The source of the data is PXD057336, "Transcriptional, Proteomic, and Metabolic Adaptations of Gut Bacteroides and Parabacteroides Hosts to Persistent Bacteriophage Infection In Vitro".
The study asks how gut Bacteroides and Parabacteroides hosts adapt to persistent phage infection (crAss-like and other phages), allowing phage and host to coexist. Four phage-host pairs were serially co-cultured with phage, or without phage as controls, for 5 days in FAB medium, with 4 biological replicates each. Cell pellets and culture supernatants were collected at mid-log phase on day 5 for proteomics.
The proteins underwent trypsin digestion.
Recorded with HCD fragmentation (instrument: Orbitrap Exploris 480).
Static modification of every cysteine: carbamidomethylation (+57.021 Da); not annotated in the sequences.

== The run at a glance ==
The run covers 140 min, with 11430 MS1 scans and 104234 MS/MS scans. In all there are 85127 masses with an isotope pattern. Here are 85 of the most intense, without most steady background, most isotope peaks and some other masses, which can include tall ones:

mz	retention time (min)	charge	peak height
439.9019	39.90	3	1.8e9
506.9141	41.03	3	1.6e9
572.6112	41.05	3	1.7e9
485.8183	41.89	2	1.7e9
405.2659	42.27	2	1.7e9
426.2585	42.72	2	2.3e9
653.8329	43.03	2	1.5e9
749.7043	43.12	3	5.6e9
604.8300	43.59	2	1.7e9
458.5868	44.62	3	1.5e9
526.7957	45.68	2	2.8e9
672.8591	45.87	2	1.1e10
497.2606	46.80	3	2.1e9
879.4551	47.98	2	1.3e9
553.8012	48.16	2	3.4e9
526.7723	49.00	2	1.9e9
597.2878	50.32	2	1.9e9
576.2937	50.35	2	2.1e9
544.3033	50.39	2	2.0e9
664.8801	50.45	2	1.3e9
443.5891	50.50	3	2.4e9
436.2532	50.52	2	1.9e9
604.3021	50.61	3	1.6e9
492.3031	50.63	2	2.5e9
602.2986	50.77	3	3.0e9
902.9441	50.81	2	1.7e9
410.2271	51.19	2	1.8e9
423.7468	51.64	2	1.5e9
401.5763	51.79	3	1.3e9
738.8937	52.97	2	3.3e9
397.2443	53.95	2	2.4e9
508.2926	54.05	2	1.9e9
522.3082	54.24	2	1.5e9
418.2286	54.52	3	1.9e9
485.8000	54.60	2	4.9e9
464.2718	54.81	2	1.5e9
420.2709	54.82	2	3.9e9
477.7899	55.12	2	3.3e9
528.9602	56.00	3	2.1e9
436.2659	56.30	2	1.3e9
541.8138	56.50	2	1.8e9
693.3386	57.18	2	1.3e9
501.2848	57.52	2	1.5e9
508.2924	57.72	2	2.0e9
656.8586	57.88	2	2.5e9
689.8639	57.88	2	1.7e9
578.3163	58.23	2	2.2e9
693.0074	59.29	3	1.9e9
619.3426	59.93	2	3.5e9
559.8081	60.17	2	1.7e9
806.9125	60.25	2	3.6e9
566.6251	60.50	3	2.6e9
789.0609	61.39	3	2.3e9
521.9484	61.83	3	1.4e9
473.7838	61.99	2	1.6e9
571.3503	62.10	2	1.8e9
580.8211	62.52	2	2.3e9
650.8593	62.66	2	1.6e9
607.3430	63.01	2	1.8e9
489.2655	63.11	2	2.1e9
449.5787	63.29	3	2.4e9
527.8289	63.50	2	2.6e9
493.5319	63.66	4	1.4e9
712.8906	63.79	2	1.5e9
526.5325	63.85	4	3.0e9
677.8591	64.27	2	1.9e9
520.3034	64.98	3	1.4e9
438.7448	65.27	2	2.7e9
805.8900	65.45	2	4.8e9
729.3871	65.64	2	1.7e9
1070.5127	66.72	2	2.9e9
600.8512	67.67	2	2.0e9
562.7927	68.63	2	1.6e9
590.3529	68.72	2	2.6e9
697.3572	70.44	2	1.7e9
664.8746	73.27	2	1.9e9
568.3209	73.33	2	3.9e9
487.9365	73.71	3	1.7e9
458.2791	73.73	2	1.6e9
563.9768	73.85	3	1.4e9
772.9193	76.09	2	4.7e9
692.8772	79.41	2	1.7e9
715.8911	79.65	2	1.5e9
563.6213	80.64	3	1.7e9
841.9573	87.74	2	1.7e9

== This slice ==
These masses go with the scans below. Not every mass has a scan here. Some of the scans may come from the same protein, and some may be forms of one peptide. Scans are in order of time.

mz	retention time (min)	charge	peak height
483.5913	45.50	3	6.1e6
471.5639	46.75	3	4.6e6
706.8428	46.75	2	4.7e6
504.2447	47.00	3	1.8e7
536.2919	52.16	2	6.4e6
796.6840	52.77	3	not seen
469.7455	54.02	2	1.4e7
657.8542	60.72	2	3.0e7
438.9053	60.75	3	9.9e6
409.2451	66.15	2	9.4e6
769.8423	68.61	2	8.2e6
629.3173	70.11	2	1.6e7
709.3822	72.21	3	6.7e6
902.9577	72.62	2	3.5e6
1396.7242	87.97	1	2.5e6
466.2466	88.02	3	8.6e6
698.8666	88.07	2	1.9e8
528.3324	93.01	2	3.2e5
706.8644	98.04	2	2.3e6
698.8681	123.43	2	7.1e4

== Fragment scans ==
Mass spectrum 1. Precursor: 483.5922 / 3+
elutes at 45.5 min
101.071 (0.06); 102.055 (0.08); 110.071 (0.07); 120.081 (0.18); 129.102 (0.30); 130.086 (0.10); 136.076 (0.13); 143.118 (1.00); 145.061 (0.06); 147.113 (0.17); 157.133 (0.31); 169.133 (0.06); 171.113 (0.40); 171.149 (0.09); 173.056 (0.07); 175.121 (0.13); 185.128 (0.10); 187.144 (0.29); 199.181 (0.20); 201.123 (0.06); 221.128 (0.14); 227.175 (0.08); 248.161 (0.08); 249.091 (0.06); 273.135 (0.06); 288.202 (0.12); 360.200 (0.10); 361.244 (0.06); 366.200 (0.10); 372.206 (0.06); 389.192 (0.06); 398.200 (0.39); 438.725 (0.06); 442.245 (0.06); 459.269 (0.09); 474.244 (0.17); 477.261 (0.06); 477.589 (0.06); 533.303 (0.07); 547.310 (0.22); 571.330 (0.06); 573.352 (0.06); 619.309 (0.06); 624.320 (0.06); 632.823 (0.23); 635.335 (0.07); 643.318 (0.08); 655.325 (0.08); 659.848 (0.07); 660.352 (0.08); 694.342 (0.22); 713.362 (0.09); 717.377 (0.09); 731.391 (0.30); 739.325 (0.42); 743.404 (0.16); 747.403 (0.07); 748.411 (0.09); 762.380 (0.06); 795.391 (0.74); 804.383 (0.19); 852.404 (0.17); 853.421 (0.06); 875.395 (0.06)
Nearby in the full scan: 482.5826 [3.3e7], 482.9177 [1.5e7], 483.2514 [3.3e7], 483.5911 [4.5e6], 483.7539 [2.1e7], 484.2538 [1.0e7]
Fragment annotation:
175.121 y1
619.309 y5
747.403 y6
632.823 y11^2+
185.128 b2
624.320 y11-NH3^2+
157.133 a2
477.589 precursor-H2O^3+
102.055 imm E
Peptide candidates:
1. ALSTTEVKTDIDR [tentative]
Protein: Unsaturated rhamnogalacturonyl hydrolase YteR (yteR_9, A0A6N2WJE1, Bacteroides intestinalis), if the peptide is right
Probable second peptide in the scan: AVTM(+15.99)ADITK, 2+, precursor 483.25. Ions: y1 147.113, b2 171.113, y2 248.161, y3 361.244, y5 547.310, y6 694.342, y7 795.391

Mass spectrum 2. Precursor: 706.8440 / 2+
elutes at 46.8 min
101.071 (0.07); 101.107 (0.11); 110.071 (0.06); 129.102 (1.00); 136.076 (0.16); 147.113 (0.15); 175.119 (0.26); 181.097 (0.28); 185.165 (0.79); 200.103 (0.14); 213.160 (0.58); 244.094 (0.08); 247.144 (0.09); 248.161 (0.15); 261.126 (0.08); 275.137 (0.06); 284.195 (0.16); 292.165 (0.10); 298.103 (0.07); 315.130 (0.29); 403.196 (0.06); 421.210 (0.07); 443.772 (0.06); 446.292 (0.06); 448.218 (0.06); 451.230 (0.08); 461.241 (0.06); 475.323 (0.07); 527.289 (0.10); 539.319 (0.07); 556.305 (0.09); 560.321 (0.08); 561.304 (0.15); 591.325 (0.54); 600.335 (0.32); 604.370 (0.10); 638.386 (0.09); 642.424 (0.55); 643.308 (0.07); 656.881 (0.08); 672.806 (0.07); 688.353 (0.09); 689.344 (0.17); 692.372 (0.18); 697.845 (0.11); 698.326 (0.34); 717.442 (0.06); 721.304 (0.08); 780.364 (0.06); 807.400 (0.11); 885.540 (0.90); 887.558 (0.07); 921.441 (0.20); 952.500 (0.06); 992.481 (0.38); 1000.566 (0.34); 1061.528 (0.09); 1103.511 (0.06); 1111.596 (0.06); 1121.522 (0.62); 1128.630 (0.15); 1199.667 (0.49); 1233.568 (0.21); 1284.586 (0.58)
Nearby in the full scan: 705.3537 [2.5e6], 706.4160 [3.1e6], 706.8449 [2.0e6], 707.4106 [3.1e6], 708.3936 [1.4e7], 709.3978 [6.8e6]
Fragment annotation:
175.119 y1
451.230 y3
692.372 y5
807.400 y6
921.441 y7
992.481 y8
1121.522 y9
1284.586 y10
292.165 b2
421.210 b3
1103.511 y9-H2O
275.137 b2-NH3
403.196 b3-H2O
101.107 a1
697.845 precursor-H2O^2+
698.326 precursor-NH3^2+
315.130 internal-EAN
101.071 imm Q
136.076 imm Y
Peptide candidates:
1. KYEANDQLFER [firm]
Protein: L-rhamnose isomerase (rhaA, A0A412YLB4, Bacteroides intestinalis)
Probable second peptide in the scan: VIAQDPAIEKVTK, 2+, precursor 706.41. Ions: y1 147.113, b2 213.160, y2 248.161, b3 284.195, y4 475.323, y5 604.370, y8 885.540, y9 1000.566, y10 1128.630, y11 1199.667

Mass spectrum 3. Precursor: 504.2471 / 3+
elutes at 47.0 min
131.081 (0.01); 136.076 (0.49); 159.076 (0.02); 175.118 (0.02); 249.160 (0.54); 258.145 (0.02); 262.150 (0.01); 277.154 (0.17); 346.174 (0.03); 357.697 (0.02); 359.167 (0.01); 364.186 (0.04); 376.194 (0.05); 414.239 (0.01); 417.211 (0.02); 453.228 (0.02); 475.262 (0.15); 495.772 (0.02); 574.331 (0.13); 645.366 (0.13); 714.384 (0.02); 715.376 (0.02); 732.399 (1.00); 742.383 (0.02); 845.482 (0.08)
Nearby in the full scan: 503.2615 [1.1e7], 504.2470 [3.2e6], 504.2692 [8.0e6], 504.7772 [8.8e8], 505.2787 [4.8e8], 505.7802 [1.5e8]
Fragment annotation: no assignments
Peptide candidates: no peptide assigned
Some peaks fit a peptide that may have been co-isolated: YLSAVVNSR, 2+, precursor 504.78. Ions: y1 175.118, y2 262.150, b2 277.154, b3 364.186, y3 376.194, y4 475.262, y5 574.331, y6 645.366, y7 732.399, y8 845.482

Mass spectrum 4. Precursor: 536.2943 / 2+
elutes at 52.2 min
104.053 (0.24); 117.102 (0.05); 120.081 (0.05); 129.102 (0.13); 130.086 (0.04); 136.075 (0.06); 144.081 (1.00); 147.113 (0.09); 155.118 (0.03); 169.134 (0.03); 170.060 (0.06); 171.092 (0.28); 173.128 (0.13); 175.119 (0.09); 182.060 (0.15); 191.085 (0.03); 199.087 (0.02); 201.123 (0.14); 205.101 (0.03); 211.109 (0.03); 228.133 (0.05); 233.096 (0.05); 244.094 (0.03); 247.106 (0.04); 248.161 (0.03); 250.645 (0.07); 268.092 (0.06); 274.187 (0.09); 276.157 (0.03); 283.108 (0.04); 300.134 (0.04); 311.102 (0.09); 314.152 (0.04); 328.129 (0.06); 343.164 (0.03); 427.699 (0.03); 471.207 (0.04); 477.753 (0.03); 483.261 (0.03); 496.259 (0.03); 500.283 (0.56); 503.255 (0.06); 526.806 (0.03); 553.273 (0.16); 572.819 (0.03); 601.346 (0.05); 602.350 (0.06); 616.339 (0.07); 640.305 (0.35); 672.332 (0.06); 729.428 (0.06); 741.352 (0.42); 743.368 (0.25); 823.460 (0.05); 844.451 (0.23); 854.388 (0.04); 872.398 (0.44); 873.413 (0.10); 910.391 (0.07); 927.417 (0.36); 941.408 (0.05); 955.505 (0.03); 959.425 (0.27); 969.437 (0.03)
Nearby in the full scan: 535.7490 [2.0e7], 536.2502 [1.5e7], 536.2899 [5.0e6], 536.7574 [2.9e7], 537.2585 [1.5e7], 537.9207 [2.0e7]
Fragment annotation:
175.119 y1
503.255 y4
616.339 y5
729.428 y6
844.451 y7
228.133 b2
343.164 b3
477.753 y8-H2O^2+
211.109 b2-NH3
Peptide candidates:
1. VQDLLEQAR [good]
Protein: Carbohydrate kinase (DW712_07340, A0A414LE98, Bacteroides intestinalis)
Probable second peptide in the scan: LSMTSGFSSR, 2+, precursor 536.76. Ions: b2 201.123, y5 553.273, y6 640.305, y7 741.352, y9 959.425

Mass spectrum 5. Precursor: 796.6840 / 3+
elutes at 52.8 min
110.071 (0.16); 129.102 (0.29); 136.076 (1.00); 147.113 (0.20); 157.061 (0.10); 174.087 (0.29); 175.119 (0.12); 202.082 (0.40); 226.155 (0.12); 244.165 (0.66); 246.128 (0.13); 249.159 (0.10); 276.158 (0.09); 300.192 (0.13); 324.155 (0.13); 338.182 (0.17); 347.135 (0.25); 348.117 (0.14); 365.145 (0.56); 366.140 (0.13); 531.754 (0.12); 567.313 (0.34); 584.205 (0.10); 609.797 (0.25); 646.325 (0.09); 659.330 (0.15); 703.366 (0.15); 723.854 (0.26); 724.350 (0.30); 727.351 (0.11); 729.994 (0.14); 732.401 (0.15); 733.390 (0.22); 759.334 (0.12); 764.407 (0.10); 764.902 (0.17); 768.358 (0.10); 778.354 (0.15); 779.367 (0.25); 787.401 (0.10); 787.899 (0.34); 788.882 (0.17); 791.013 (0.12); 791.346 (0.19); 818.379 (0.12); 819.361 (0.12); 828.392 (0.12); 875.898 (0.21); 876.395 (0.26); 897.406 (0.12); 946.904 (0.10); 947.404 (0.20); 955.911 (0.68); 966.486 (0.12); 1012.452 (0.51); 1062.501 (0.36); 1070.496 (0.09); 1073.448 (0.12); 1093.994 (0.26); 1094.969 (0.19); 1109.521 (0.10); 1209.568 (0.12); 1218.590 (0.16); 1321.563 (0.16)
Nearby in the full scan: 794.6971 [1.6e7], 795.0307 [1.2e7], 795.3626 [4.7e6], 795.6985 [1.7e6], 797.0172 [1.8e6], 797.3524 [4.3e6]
Fragment annotation:
147.113 y1
244.165 y2
567.313 y5
727.351 y6
828.392 y7
1062.501 y9
531.754 y9^2+
1209.568 y10
818.379 y14^2+
875.898 y15^2+
955.911 y16^2+
1012.452 y17^2+
1093.994 y18^2+
202.082 b2
365.145 b3
129.102 y1-H2O
226.155 y2-H2O
946.904 y16-H2O^2+
947.404 y16-NH3^2+
347.135 b3-H2O
348.117 b3-NH3
174.087 a2
791.013 precursor-NH3^3+
324.155 internal-PPE
110.071 imm H
136.076 imm Y
791.346 precursor-NH3^3+ 13C
876.395 y15^2+ 13C
Peptide candidates:
1. NSYLCDTSHTFPHTCPPEPK [firm]
Protein: Phospholipase B (BILFYP9_01927, A0A6N2UEP7, Bacteroides intestinalis)

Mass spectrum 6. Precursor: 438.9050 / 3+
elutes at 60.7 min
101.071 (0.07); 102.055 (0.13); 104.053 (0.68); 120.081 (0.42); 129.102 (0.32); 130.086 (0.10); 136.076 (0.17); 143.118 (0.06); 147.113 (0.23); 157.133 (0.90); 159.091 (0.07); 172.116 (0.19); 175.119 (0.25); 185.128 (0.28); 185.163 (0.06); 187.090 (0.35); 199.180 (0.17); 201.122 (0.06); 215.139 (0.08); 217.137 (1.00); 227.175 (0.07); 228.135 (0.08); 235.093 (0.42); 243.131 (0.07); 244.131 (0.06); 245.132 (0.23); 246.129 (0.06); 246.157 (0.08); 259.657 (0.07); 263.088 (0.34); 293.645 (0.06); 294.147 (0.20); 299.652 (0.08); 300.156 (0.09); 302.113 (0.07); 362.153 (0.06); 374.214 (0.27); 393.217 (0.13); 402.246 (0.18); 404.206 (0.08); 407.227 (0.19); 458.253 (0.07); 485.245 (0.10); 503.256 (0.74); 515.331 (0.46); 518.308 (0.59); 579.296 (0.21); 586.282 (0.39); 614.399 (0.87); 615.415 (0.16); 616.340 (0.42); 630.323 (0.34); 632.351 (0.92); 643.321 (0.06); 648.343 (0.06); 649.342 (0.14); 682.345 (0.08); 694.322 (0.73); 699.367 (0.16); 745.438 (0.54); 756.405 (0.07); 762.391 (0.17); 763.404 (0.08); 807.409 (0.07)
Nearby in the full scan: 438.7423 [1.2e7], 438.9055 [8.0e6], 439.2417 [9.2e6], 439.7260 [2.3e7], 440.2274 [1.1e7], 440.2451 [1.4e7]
Relative to scan 4, the neutral mass is about 243.12 Da heavier. The peaks in common include that scan's y1, y4 and y5. Shifted by that mass: that scan's b3 to 586.282 (b5 here).
Fragment annotation:
175.119 y1
246.157 y2
374.214 y3
503.256 y4
616.340 y5
244.131 b2
586.282 b5
293.645 b5^2+
699.367 b6
485.245 y4-H2O
682.345 b6-NH3
101.071 imm Q
102.055 imm E
Peptide candidates:
1. DKVQDLLEQAR [firm]
Protein: Carbohydrate kinase (DW712_07340, A0A414LE98, Bacteroides intestinalis)
Probable second peptide in the scan: ALDWVM(+15.99)K, 2+, precursor 439.73. Ions: y1 147.113, b2 185.128, y2 294.147, b3 300.156, y3 393.217, y4 579.296, y5 694.322, y6 807.409

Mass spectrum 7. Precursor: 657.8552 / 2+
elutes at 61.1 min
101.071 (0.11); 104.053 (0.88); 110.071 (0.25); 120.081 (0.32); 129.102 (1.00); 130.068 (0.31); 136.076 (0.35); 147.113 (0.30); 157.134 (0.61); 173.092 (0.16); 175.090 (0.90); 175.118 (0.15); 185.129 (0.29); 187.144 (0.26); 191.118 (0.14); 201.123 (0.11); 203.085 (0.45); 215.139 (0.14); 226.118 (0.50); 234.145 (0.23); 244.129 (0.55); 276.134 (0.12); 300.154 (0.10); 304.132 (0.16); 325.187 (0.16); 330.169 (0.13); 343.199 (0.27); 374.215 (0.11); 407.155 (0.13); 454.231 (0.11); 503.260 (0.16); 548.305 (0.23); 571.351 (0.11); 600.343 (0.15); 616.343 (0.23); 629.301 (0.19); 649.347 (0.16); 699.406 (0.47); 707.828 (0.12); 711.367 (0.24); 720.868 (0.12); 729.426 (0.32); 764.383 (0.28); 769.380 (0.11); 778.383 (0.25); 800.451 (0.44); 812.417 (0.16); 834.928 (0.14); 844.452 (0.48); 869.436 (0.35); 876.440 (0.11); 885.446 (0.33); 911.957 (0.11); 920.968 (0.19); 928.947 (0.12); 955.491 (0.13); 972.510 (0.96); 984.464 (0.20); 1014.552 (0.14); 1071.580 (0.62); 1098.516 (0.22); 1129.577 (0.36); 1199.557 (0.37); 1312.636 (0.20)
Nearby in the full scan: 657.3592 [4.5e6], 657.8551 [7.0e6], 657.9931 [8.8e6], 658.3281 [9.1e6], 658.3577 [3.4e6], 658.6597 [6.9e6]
The same neutral mass as scan 6, at another charge and at about the same time. Recurring here: scan 6's b2, y1, y3, y4 and y5.
Fragment annotation:
175.118 y1
374.215 y3
503.260 y4
616.343 y5
729.426 y6
844.452 y7
972.510 y8
1071.580 y9
600.343 y10^2+
244.129 b2
343.199 b3
955.491 y8-NH3
226.118 b2-H2O
325.187 b3-H2O
454.231 b4-NH3
649.347 precursor-NH3^2+
101.071 imm Q
Peptide candidates:
1. DKVQDLLEQAR [firm]
Protein: Carbohydrate kinase (DW712_07340, A0A414LE98, Bacteroides intestinalis)
Probable second peptide in the scan: MATIDKLTNDGTYSNLSK, 3+, precursor 657.99. Ions: y1 147.113, b2 203.085, y2 234.145, b3 304.132, y5 548.305, y6 711.367, y7 812.417, y8 869.436, y9 984.464, y11 1199.557, y12 1312.636

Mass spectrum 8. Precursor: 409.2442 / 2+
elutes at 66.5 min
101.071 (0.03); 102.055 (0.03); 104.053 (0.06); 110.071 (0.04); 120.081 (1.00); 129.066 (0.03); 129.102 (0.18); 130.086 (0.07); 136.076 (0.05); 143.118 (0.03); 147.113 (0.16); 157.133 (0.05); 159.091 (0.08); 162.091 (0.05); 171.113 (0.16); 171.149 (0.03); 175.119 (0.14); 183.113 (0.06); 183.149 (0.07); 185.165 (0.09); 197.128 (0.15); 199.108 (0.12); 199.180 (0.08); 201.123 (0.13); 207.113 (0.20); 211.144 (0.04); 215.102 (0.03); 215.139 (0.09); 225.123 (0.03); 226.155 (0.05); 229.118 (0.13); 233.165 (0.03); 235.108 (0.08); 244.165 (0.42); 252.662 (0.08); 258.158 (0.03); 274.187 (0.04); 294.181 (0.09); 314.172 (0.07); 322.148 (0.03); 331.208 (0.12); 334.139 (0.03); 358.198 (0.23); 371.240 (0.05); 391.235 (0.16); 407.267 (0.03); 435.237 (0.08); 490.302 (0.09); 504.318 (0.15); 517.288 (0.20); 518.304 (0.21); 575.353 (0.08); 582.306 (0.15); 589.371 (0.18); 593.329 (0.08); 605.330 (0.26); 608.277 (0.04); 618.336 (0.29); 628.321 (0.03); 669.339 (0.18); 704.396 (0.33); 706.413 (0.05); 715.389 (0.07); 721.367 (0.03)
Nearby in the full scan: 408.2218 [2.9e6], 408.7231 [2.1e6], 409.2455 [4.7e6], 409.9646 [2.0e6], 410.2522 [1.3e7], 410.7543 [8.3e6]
Fragment annotation:
147.113 y1
244.165 y2
391.235 y3
490.302 y4
589.371 y5
704.396 y6
229.118 b2
129.102 y1-H2O
130.086 y1-NH3
226.155 y2-H2O
201.123 a2
314.172 internal-DVV
120.081 imm F
Peptide candidates:
1. LDVVFPK [firm]
Protein: Carbohydrate kinase (DW712_07340, A0A414LE98, Bacteroides intestinalis)

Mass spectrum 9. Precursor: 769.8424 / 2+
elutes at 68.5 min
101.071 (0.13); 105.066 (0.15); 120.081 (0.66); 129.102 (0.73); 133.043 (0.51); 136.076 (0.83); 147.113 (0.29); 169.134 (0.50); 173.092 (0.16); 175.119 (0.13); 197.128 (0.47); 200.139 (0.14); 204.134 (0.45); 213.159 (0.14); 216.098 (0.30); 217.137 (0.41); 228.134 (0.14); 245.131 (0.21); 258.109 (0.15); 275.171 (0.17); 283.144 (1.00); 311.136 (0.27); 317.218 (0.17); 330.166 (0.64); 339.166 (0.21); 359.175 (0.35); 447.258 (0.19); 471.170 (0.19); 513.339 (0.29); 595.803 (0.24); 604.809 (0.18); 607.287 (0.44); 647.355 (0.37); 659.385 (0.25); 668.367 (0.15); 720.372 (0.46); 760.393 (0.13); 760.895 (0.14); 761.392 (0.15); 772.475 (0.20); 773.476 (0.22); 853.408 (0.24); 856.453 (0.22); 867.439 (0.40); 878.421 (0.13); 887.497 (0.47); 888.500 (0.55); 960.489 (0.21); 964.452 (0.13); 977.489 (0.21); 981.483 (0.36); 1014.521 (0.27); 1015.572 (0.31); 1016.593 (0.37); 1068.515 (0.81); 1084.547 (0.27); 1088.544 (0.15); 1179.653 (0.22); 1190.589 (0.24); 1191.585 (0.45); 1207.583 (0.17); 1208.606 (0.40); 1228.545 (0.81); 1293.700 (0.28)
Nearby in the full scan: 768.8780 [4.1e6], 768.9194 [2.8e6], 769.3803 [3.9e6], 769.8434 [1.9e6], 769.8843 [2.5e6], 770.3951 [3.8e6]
Fragment annotation:
147.113 y1
275.171 y3
447.258 y5
607.287 y6
720.372 y7
867.439 y8
981.483 y9
1068.515 y10
1228.545 y11
311.136 b2
471.170 b3
129.102 y1-H2O
200.139 y2-H2O
964.452 y9-NH3
283.144 a2
120.081 imm F
133.043 imm C(cam)
136.076 imm Y
Peptide candidates:
1. FYCSNFLCTAGAK [firm]
Protein: Carbohydrate kinase (DW712_07340, A0A414LE98, Bacteroides intestinalis)
Probable second peptide in the scan: SQAEKVGDNYDKIEQVASVSANNDPVIGK, 4+, precursor 769.64. Ions: y2 204.134, b2 216.098, y3 317.218, y5 513.339, y8 856.453, y10 1014.521

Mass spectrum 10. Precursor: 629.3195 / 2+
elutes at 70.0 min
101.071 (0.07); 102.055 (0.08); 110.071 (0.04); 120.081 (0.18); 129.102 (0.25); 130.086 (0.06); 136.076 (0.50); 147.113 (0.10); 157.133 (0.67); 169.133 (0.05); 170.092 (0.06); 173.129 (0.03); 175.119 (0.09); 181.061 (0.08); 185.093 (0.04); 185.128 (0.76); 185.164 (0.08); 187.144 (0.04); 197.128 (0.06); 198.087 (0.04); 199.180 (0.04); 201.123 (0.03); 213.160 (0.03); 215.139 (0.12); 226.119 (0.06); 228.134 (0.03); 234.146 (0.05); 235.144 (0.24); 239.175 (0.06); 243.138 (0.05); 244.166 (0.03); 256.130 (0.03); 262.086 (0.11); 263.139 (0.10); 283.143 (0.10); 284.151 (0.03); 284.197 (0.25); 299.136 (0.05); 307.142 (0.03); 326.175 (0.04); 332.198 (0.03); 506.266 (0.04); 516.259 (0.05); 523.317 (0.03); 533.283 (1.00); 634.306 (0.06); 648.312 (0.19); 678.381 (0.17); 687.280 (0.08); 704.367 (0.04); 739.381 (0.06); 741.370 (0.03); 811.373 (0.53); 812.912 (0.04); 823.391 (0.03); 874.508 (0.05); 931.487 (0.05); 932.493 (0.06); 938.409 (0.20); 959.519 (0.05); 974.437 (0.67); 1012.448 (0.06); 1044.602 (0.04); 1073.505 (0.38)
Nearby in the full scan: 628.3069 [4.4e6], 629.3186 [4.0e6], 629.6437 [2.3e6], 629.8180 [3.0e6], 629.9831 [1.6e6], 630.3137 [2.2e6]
Fragment annotation:
175.119 y1
533.283 y4
648.312 y5
811.373 y6
974.437 y7
1073.505 y8
185.128 b2
284.197 b3
516.259 y4-NH3
157.133 a2
185.164 internal-IV-CO
213.160 internal-IV
235.144 internal-VY-CO
263.139 internal-VY
120.081 imm F
136.076 imm Y
Peptide candidates:
1. AIVYYDPNFR [good]
Protein: Carbohydrate kinase (DW712_07340, A0A414LE98, Bacteroides intestinalis)
Probable second peptide in the scan: NQSHGYPIDPVPFTSVK, 3+, precursor 629.32. Ions: y1 147.113, y6 678.381, b6 687.280, y8 874.508, b9 1012.448

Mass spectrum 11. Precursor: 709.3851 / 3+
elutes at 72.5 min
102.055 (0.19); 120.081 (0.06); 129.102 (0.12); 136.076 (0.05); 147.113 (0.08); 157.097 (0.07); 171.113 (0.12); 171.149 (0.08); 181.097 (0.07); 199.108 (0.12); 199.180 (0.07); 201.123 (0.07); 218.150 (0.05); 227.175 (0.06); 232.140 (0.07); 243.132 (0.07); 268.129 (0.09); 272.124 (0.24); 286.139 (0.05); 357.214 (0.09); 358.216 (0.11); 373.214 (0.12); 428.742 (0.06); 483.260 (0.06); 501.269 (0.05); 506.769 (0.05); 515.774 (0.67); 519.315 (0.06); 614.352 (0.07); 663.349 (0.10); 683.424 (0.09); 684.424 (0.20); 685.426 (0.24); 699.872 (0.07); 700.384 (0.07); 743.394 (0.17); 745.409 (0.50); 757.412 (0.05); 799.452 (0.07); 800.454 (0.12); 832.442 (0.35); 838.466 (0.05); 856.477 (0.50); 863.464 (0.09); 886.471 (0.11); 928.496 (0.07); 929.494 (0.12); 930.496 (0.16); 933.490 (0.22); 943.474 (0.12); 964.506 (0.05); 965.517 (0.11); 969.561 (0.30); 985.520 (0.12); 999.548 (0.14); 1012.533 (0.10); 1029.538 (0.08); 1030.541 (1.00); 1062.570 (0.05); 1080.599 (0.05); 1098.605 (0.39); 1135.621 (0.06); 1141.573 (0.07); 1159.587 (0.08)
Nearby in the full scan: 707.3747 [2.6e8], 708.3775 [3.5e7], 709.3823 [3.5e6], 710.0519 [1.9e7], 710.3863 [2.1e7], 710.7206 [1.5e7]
Fragment annotation:
147.113 y1
663.349 y6
863.464 y8
1062.570 y10
964.506 y18^2+
965.517 b9
483.260 b9^2+
1135.621 b11
129.102 y1-H2O
171.149 a2
Peptide candidates:
1. VVNNRPLGDVAQSITMINGK [good]
Protein: DUF5074 domain-containing protein (BILFYP9_03483, A0A6N2WJF8, Bacteroides intestinalis)
Probable second peptide in the scan: VGDTKIELLEPTSPESTIAK, 3+, precursor 710.05. Ions: b2 157.097, y2 218.150, b3 272.124, b5 501.269, y5 519.315, b6 614.352, b7 743.394, y7 745.409, y8 832.442, b8 856.477, y9 933.490, b9 969.561, y10 1030.541, b10 1098.605, y11 1159.587

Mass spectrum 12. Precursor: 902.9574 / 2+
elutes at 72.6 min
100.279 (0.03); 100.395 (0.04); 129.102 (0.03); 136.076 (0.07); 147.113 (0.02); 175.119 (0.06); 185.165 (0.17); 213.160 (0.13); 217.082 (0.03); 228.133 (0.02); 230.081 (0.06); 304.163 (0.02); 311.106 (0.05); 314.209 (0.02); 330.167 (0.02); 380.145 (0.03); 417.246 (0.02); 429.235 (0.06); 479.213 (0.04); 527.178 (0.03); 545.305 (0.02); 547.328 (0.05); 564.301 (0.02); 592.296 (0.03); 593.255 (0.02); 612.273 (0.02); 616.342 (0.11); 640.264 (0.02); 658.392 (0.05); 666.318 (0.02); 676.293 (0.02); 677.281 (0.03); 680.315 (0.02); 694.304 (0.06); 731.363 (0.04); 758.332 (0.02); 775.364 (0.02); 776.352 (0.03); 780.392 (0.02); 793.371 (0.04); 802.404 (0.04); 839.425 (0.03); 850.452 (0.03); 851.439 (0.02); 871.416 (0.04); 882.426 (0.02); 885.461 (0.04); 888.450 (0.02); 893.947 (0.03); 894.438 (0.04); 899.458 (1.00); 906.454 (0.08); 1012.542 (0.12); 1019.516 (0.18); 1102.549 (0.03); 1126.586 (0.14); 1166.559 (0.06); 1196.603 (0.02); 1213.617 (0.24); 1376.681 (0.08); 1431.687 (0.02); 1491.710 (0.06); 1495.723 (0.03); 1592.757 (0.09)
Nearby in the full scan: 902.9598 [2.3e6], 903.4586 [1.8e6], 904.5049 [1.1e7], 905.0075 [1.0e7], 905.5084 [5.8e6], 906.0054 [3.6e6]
Fragment annotation:
175.119 y1
304.163 y2
417.246 y3
545.305 y4
616.342 y5
731.363 y6
802.404 y7
899.458 y8
1012.542 y9
1126.586 y10
1213.617 y11
1376.681 y12
1491.710 y13
1592.757 y14
213.160 b2
314.209 b3
429.235 b4
592.296 b5
793.371 b7
906.454 b8
882.426 y8-NH3
775.364 b7-H2O
776.352 b7-NH3
888.450 b8-H2O
185.165 a2
564.301 a5
893.947 precursor-H2O^2+
894.438 precursor-NH3^2+
217.082 internal-TD
228.133 internal-NL
330.167 internal-ITD
380.145 internal-TDY
136.076 imm Y
Peptide candidates:
1. VITDYSNLPADAQLER [firm]
Protein: Unsaturated rhamnogalacturonyl hydrolase YteR (yteR_9, A0A6N2WJE1, Bacteroides intestinalis)
Probable second peptide in the scan: YM(+15.99)TDIM(+15.99)PAANETFAAK, 2+, precursor 903.41. Ions: y1 147.113, b2 311.106, b4 527.178, b5 640.264, y7 780.392, y10 1019.516, y11 1166.559

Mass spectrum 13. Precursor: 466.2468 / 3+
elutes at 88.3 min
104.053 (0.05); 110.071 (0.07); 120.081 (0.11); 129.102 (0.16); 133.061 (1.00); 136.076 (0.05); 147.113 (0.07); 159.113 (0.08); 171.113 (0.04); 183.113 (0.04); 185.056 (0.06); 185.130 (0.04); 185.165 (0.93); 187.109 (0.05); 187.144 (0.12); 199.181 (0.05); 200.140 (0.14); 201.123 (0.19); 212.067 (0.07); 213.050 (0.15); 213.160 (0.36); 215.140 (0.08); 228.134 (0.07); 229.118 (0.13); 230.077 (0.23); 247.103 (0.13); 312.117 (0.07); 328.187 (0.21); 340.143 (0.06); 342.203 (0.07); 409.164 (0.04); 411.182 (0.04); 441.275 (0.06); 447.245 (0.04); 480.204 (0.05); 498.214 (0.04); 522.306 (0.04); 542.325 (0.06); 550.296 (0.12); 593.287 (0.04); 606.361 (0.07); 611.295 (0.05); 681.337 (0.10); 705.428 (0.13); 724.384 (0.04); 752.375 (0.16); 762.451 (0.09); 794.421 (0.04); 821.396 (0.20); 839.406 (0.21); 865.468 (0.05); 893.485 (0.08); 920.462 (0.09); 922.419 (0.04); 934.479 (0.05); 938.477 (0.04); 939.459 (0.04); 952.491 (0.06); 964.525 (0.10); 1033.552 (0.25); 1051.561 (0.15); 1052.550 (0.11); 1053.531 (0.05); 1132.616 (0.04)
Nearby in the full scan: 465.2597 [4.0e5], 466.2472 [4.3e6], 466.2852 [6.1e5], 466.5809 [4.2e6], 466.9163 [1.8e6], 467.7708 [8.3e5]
Fragment annotation:
133.061 y1
247.103 y2
213.160 b2
328.187 b3
441.275 b4
762.451 b7
893.485 b8
447.245 b8^2+
964.525 b9
1051.561 b10
230.077 y2-NH3
1033.552 b10-H2O
1132.616 b11-H2O
185.165 a2
159.113 internal-SV-CO
185.130 internal-IA
187.109 internal-SV
201.123 internal-LD-CO
229.118 internal-LD
340.143 internal-AHM
342.203 internal-LDL
411.182 internal-AHMA
104.053 imm M
110.071 imm H
Peptide candidates:
1. VLDLIAHMASVNN [firm]
Protein: Glyceraldehyde-3-phosphate dehydrogenase (gap, A0A415N8F4, Bacteroides intestinalis)

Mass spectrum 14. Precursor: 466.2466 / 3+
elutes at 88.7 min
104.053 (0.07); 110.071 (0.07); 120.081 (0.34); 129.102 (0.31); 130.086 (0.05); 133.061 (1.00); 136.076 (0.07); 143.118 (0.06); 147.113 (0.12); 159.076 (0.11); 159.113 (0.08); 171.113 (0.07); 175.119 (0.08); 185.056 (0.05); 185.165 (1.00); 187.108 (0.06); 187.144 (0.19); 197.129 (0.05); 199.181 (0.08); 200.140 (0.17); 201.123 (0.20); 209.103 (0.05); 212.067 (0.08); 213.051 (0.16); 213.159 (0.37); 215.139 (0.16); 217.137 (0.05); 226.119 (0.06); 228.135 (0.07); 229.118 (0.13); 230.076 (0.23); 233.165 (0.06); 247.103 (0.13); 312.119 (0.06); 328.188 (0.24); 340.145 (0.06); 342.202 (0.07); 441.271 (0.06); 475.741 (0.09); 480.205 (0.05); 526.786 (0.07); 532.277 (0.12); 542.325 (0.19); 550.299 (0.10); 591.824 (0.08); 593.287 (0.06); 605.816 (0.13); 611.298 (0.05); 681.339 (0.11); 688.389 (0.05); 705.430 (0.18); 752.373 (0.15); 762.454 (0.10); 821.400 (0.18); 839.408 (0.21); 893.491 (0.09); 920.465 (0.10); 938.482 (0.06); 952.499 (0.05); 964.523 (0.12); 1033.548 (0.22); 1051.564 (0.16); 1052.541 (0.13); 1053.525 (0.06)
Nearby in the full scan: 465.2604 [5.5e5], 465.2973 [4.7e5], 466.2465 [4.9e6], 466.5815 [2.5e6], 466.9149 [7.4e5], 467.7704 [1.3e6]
Same precursor as scan 13 and at about the same time. Recurring here: that scan's b3, b4, b7, b8, b9, b10, y1 and y2.
Fragment annotation:
133.061 y1
247.103 y2
213.159 b2
328.188 b3
441.271 b4
762.454 b7
893.491 b8
964.523 b9
1051.564 b10
230.076 y2-NH3
1033.548 b10-H2O
185.165 a2
159.076 internal-AS
159.113 internal-SV-CO
187.108 internal-SV
201.123 internal-LD-CO
209.103 internal-AH
229.118 internal-LD
340.145 internal-AHM
342.202 internal-LDL
104.053 imm M
110.071 imm H
Peptide candidates:
1. VLDLIAHMASVNN [firm]
Protein: Glyceraldehyde-3-phosphate dehydrogenase (gap, A0A415N8F4, Bacteroides intestinalis)

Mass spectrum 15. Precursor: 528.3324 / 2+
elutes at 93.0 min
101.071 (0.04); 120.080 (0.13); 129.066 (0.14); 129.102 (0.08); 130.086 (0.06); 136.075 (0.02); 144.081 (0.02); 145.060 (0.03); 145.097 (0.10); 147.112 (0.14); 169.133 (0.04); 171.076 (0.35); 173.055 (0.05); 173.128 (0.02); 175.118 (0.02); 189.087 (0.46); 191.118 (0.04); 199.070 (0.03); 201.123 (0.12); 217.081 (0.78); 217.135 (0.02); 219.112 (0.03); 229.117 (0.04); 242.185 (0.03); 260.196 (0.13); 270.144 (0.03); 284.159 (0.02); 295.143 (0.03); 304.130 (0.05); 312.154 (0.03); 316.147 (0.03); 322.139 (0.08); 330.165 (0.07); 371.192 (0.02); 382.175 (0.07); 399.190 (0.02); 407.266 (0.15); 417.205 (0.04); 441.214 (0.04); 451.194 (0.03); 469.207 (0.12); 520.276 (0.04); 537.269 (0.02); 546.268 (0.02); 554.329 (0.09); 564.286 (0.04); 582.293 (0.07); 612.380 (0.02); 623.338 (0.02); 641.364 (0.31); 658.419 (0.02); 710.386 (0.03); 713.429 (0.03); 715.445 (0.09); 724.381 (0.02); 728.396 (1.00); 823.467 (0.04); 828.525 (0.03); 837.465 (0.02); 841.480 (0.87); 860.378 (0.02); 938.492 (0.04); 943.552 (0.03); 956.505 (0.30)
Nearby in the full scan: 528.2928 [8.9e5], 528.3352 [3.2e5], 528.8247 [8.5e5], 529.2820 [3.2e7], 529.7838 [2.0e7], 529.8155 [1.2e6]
Fragment annotation: no assignments
Peptide candidates: not identified
Some peaks fit a peptide that may have been co-isolated: TDLSSFFLK, 2+, precursor 529.28. Ions: y1 147.112, b2 217.081, y2 260.196, b3 330.165, y3 407.266, y5 641.364, y6 728.396, y7 841.480, y8 956.505

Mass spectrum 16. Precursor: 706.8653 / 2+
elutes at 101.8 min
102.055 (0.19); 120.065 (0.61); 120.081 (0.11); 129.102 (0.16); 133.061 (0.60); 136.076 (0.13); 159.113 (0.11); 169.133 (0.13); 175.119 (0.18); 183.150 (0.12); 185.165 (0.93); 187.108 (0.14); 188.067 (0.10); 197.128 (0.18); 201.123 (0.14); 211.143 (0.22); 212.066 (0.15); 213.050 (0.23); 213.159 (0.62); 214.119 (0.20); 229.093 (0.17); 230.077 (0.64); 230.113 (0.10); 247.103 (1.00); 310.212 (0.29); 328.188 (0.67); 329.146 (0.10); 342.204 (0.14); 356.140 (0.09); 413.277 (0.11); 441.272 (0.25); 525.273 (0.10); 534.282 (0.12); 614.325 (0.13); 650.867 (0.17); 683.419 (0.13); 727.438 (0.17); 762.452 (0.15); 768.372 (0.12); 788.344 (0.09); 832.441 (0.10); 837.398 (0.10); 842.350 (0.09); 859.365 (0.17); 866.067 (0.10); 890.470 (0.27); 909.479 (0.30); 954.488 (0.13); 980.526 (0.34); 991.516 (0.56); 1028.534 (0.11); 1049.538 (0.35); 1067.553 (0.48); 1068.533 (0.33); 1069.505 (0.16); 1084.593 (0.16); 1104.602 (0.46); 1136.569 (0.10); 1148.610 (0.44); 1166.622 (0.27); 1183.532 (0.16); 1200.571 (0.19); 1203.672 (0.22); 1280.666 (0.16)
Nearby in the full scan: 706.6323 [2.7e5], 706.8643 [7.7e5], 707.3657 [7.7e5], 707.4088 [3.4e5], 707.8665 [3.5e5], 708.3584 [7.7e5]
Against scan 13, the neutral mass is about 16.00 Da heavier. Recurring here: that scan's b2, b3, b4, b7, y1 and y2. Shifted by that mass: that scan's b8 to 909.479, b9 to 980.526, b10 to 1067.553.
Fragment annotation:
133.061 y1
247.103 y2
788.344 y7
859.365 y8
1200.571 y11
213.159 b2
328.188 b3
441.272 b4
762.452 b7
909.479 b8
980.526 b9
1067.553 b10
534.282 b10^2+
1166.622 b11
1280.666 b12
229.093 y2-H2O
230.077 y2-NH3
329.146 y3-NH3
842.350 y8-NH3
1136.569 y11-CH4SO
1183.532 y11-NH3
1049.538 b10-H2O
525.273 b10-H2O^2+
1148.610 b11-H2O
185.165 a2
413.277 a4
159.113 internal-SV-CO
187.108 internal-SV
214.119 internal-VN
342.204 internal-LDL
356.140 internal-AHM(+15.99)
Peptide candidates:
1. VLDLIAHM(+15.99)ASVNN [firm]
Protein: Glyceraldehyde-3-phosphate dehydrogenase (gap, A0A415N8F4, Bacteroides intestinalis)
Probable second peptide in the scan: LPVLTYLNPLDR, 2+, precursor 707.41. Ions: y1 175.119, b2 211.143, b3 310.212, y5 614.325, y7 890.470, y8 991.516, y9 1104.602, y10 1203.672

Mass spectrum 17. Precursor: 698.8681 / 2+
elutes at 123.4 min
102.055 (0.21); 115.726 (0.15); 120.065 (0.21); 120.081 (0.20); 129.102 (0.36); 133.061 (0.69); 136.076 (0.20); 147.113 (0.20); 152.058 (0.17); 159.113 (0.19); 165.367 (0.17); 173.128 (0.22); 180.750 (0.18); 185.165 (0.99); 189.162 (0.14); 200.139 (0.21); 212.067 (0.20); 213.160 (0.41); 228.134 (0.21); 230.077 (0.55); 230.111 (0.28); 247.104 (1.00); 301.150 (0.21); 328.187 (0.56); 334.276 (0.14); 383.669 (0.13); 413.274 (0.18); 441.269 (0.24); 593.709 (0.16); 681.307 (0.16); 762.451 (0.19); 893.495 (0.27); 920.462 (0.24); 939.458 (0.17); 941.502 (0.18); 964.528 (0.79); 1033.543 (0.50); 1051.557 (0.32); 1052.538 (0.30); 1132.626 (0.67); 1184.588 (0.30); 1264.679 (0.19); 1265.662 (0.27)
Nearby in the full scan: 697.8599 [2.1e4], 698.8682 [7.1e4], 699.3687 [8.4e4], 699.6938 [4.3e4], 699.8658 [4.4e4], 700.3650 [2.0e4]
Same neutral mass as scan 13, at another charge, but 35 min later. The peaks in common include that scan's b3, b4, b7, b8, b9, b10, y1 and y2.
Fragment annotation:
133.061 y1
247.104 y2
213.160 b2
328.187 b3
441.269 b4
762.451 b7
893.495 b8
964.528 b9
1051.557 b10
1264.679 b12
230.077 y2-NH3
1033.543 b10-H2O
1132.626 b11-H2O
185.165 a2
413.274 a4
301.150 internal-SVN
Peptide candidates:
1. VLDLIAHMASVNN [firm]
Protein: Glyceraldehyde-3-phosphate dehydrogenase (gap, A0A415N8F4, Bacteroides intestinalis)

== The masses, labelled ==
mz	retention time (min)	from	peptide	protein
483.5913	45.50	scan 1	ALSTTEVKTDIDR (uncertain)	Unsaturated rhamnogalacturonyl hydrolase YteR (A0A6N2WJE1), if the peptide is right
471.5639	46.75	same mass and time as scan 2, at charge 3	KYEANDQLFER	rhaA
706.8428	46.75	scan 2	KYEANDQLFER	rhaA
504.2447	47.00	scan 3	unassigned	-
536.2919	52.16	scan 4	VQDLLEQAR	Carbohydrate kinase (A0A414LE98)
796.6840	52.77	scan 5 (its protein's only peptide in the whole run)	NSYLCDTSHTFPHTCPPEPK	Phospholipase B (A0A6N2UEP7) (rests on one peptide)
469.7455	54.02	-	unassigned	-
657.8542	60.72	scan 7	DKVQDLLEQAR	Carbohydrate kinase (A0A414LE98)
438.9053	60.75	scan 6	DKVQDLLEQAR	Carbohydrate kinase (A0A414LE98)
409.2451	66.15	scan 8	LDVVFPK	Carbohydrate kinase (A0A414LE98)
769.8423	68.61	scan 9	FYCSNFLCTAGAK	Carbohydrate kinase (A0A414LE98)
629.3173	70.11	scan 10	AIVYYDPNFR	Carbohydrate kinase (A0A414LE98)
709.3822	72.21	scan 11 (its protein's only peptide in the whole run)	VVNNRPLGDVAQSITMINGK	DUF5074 domain-containing protein (A0A6N2WJF8) (rests on one peptide)
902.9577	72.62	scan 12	VITDYSNLPADAQLER	Unsaturated rhamnogalacturonyl hydrolase YteR (A0A6N2WJE1)
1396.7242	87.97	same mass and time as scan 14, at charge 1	VLDLIAHMASVNN	gap
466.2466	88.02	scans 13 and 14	VLDLIAHMASVNN	gap
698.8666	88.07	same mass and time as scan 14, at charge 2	VLDLIAHMASVNN	gap
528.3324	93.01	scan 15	unassigned	-
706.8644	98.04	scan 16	VLDLIAHM(+15.99)ASVNN	gap
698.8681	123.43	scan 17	VLDLIAHMASVNN	gap

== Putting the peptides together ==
- Scans 4, 6, 7, 8, 9 and 10: 5 peptides of Carbohydrate kinase (DW712_07340, A0A414LE98, Bacteroides intestinalis). These scans cover residues 107-113, 134-144, 148-157 and 207-219 of its 309 residues.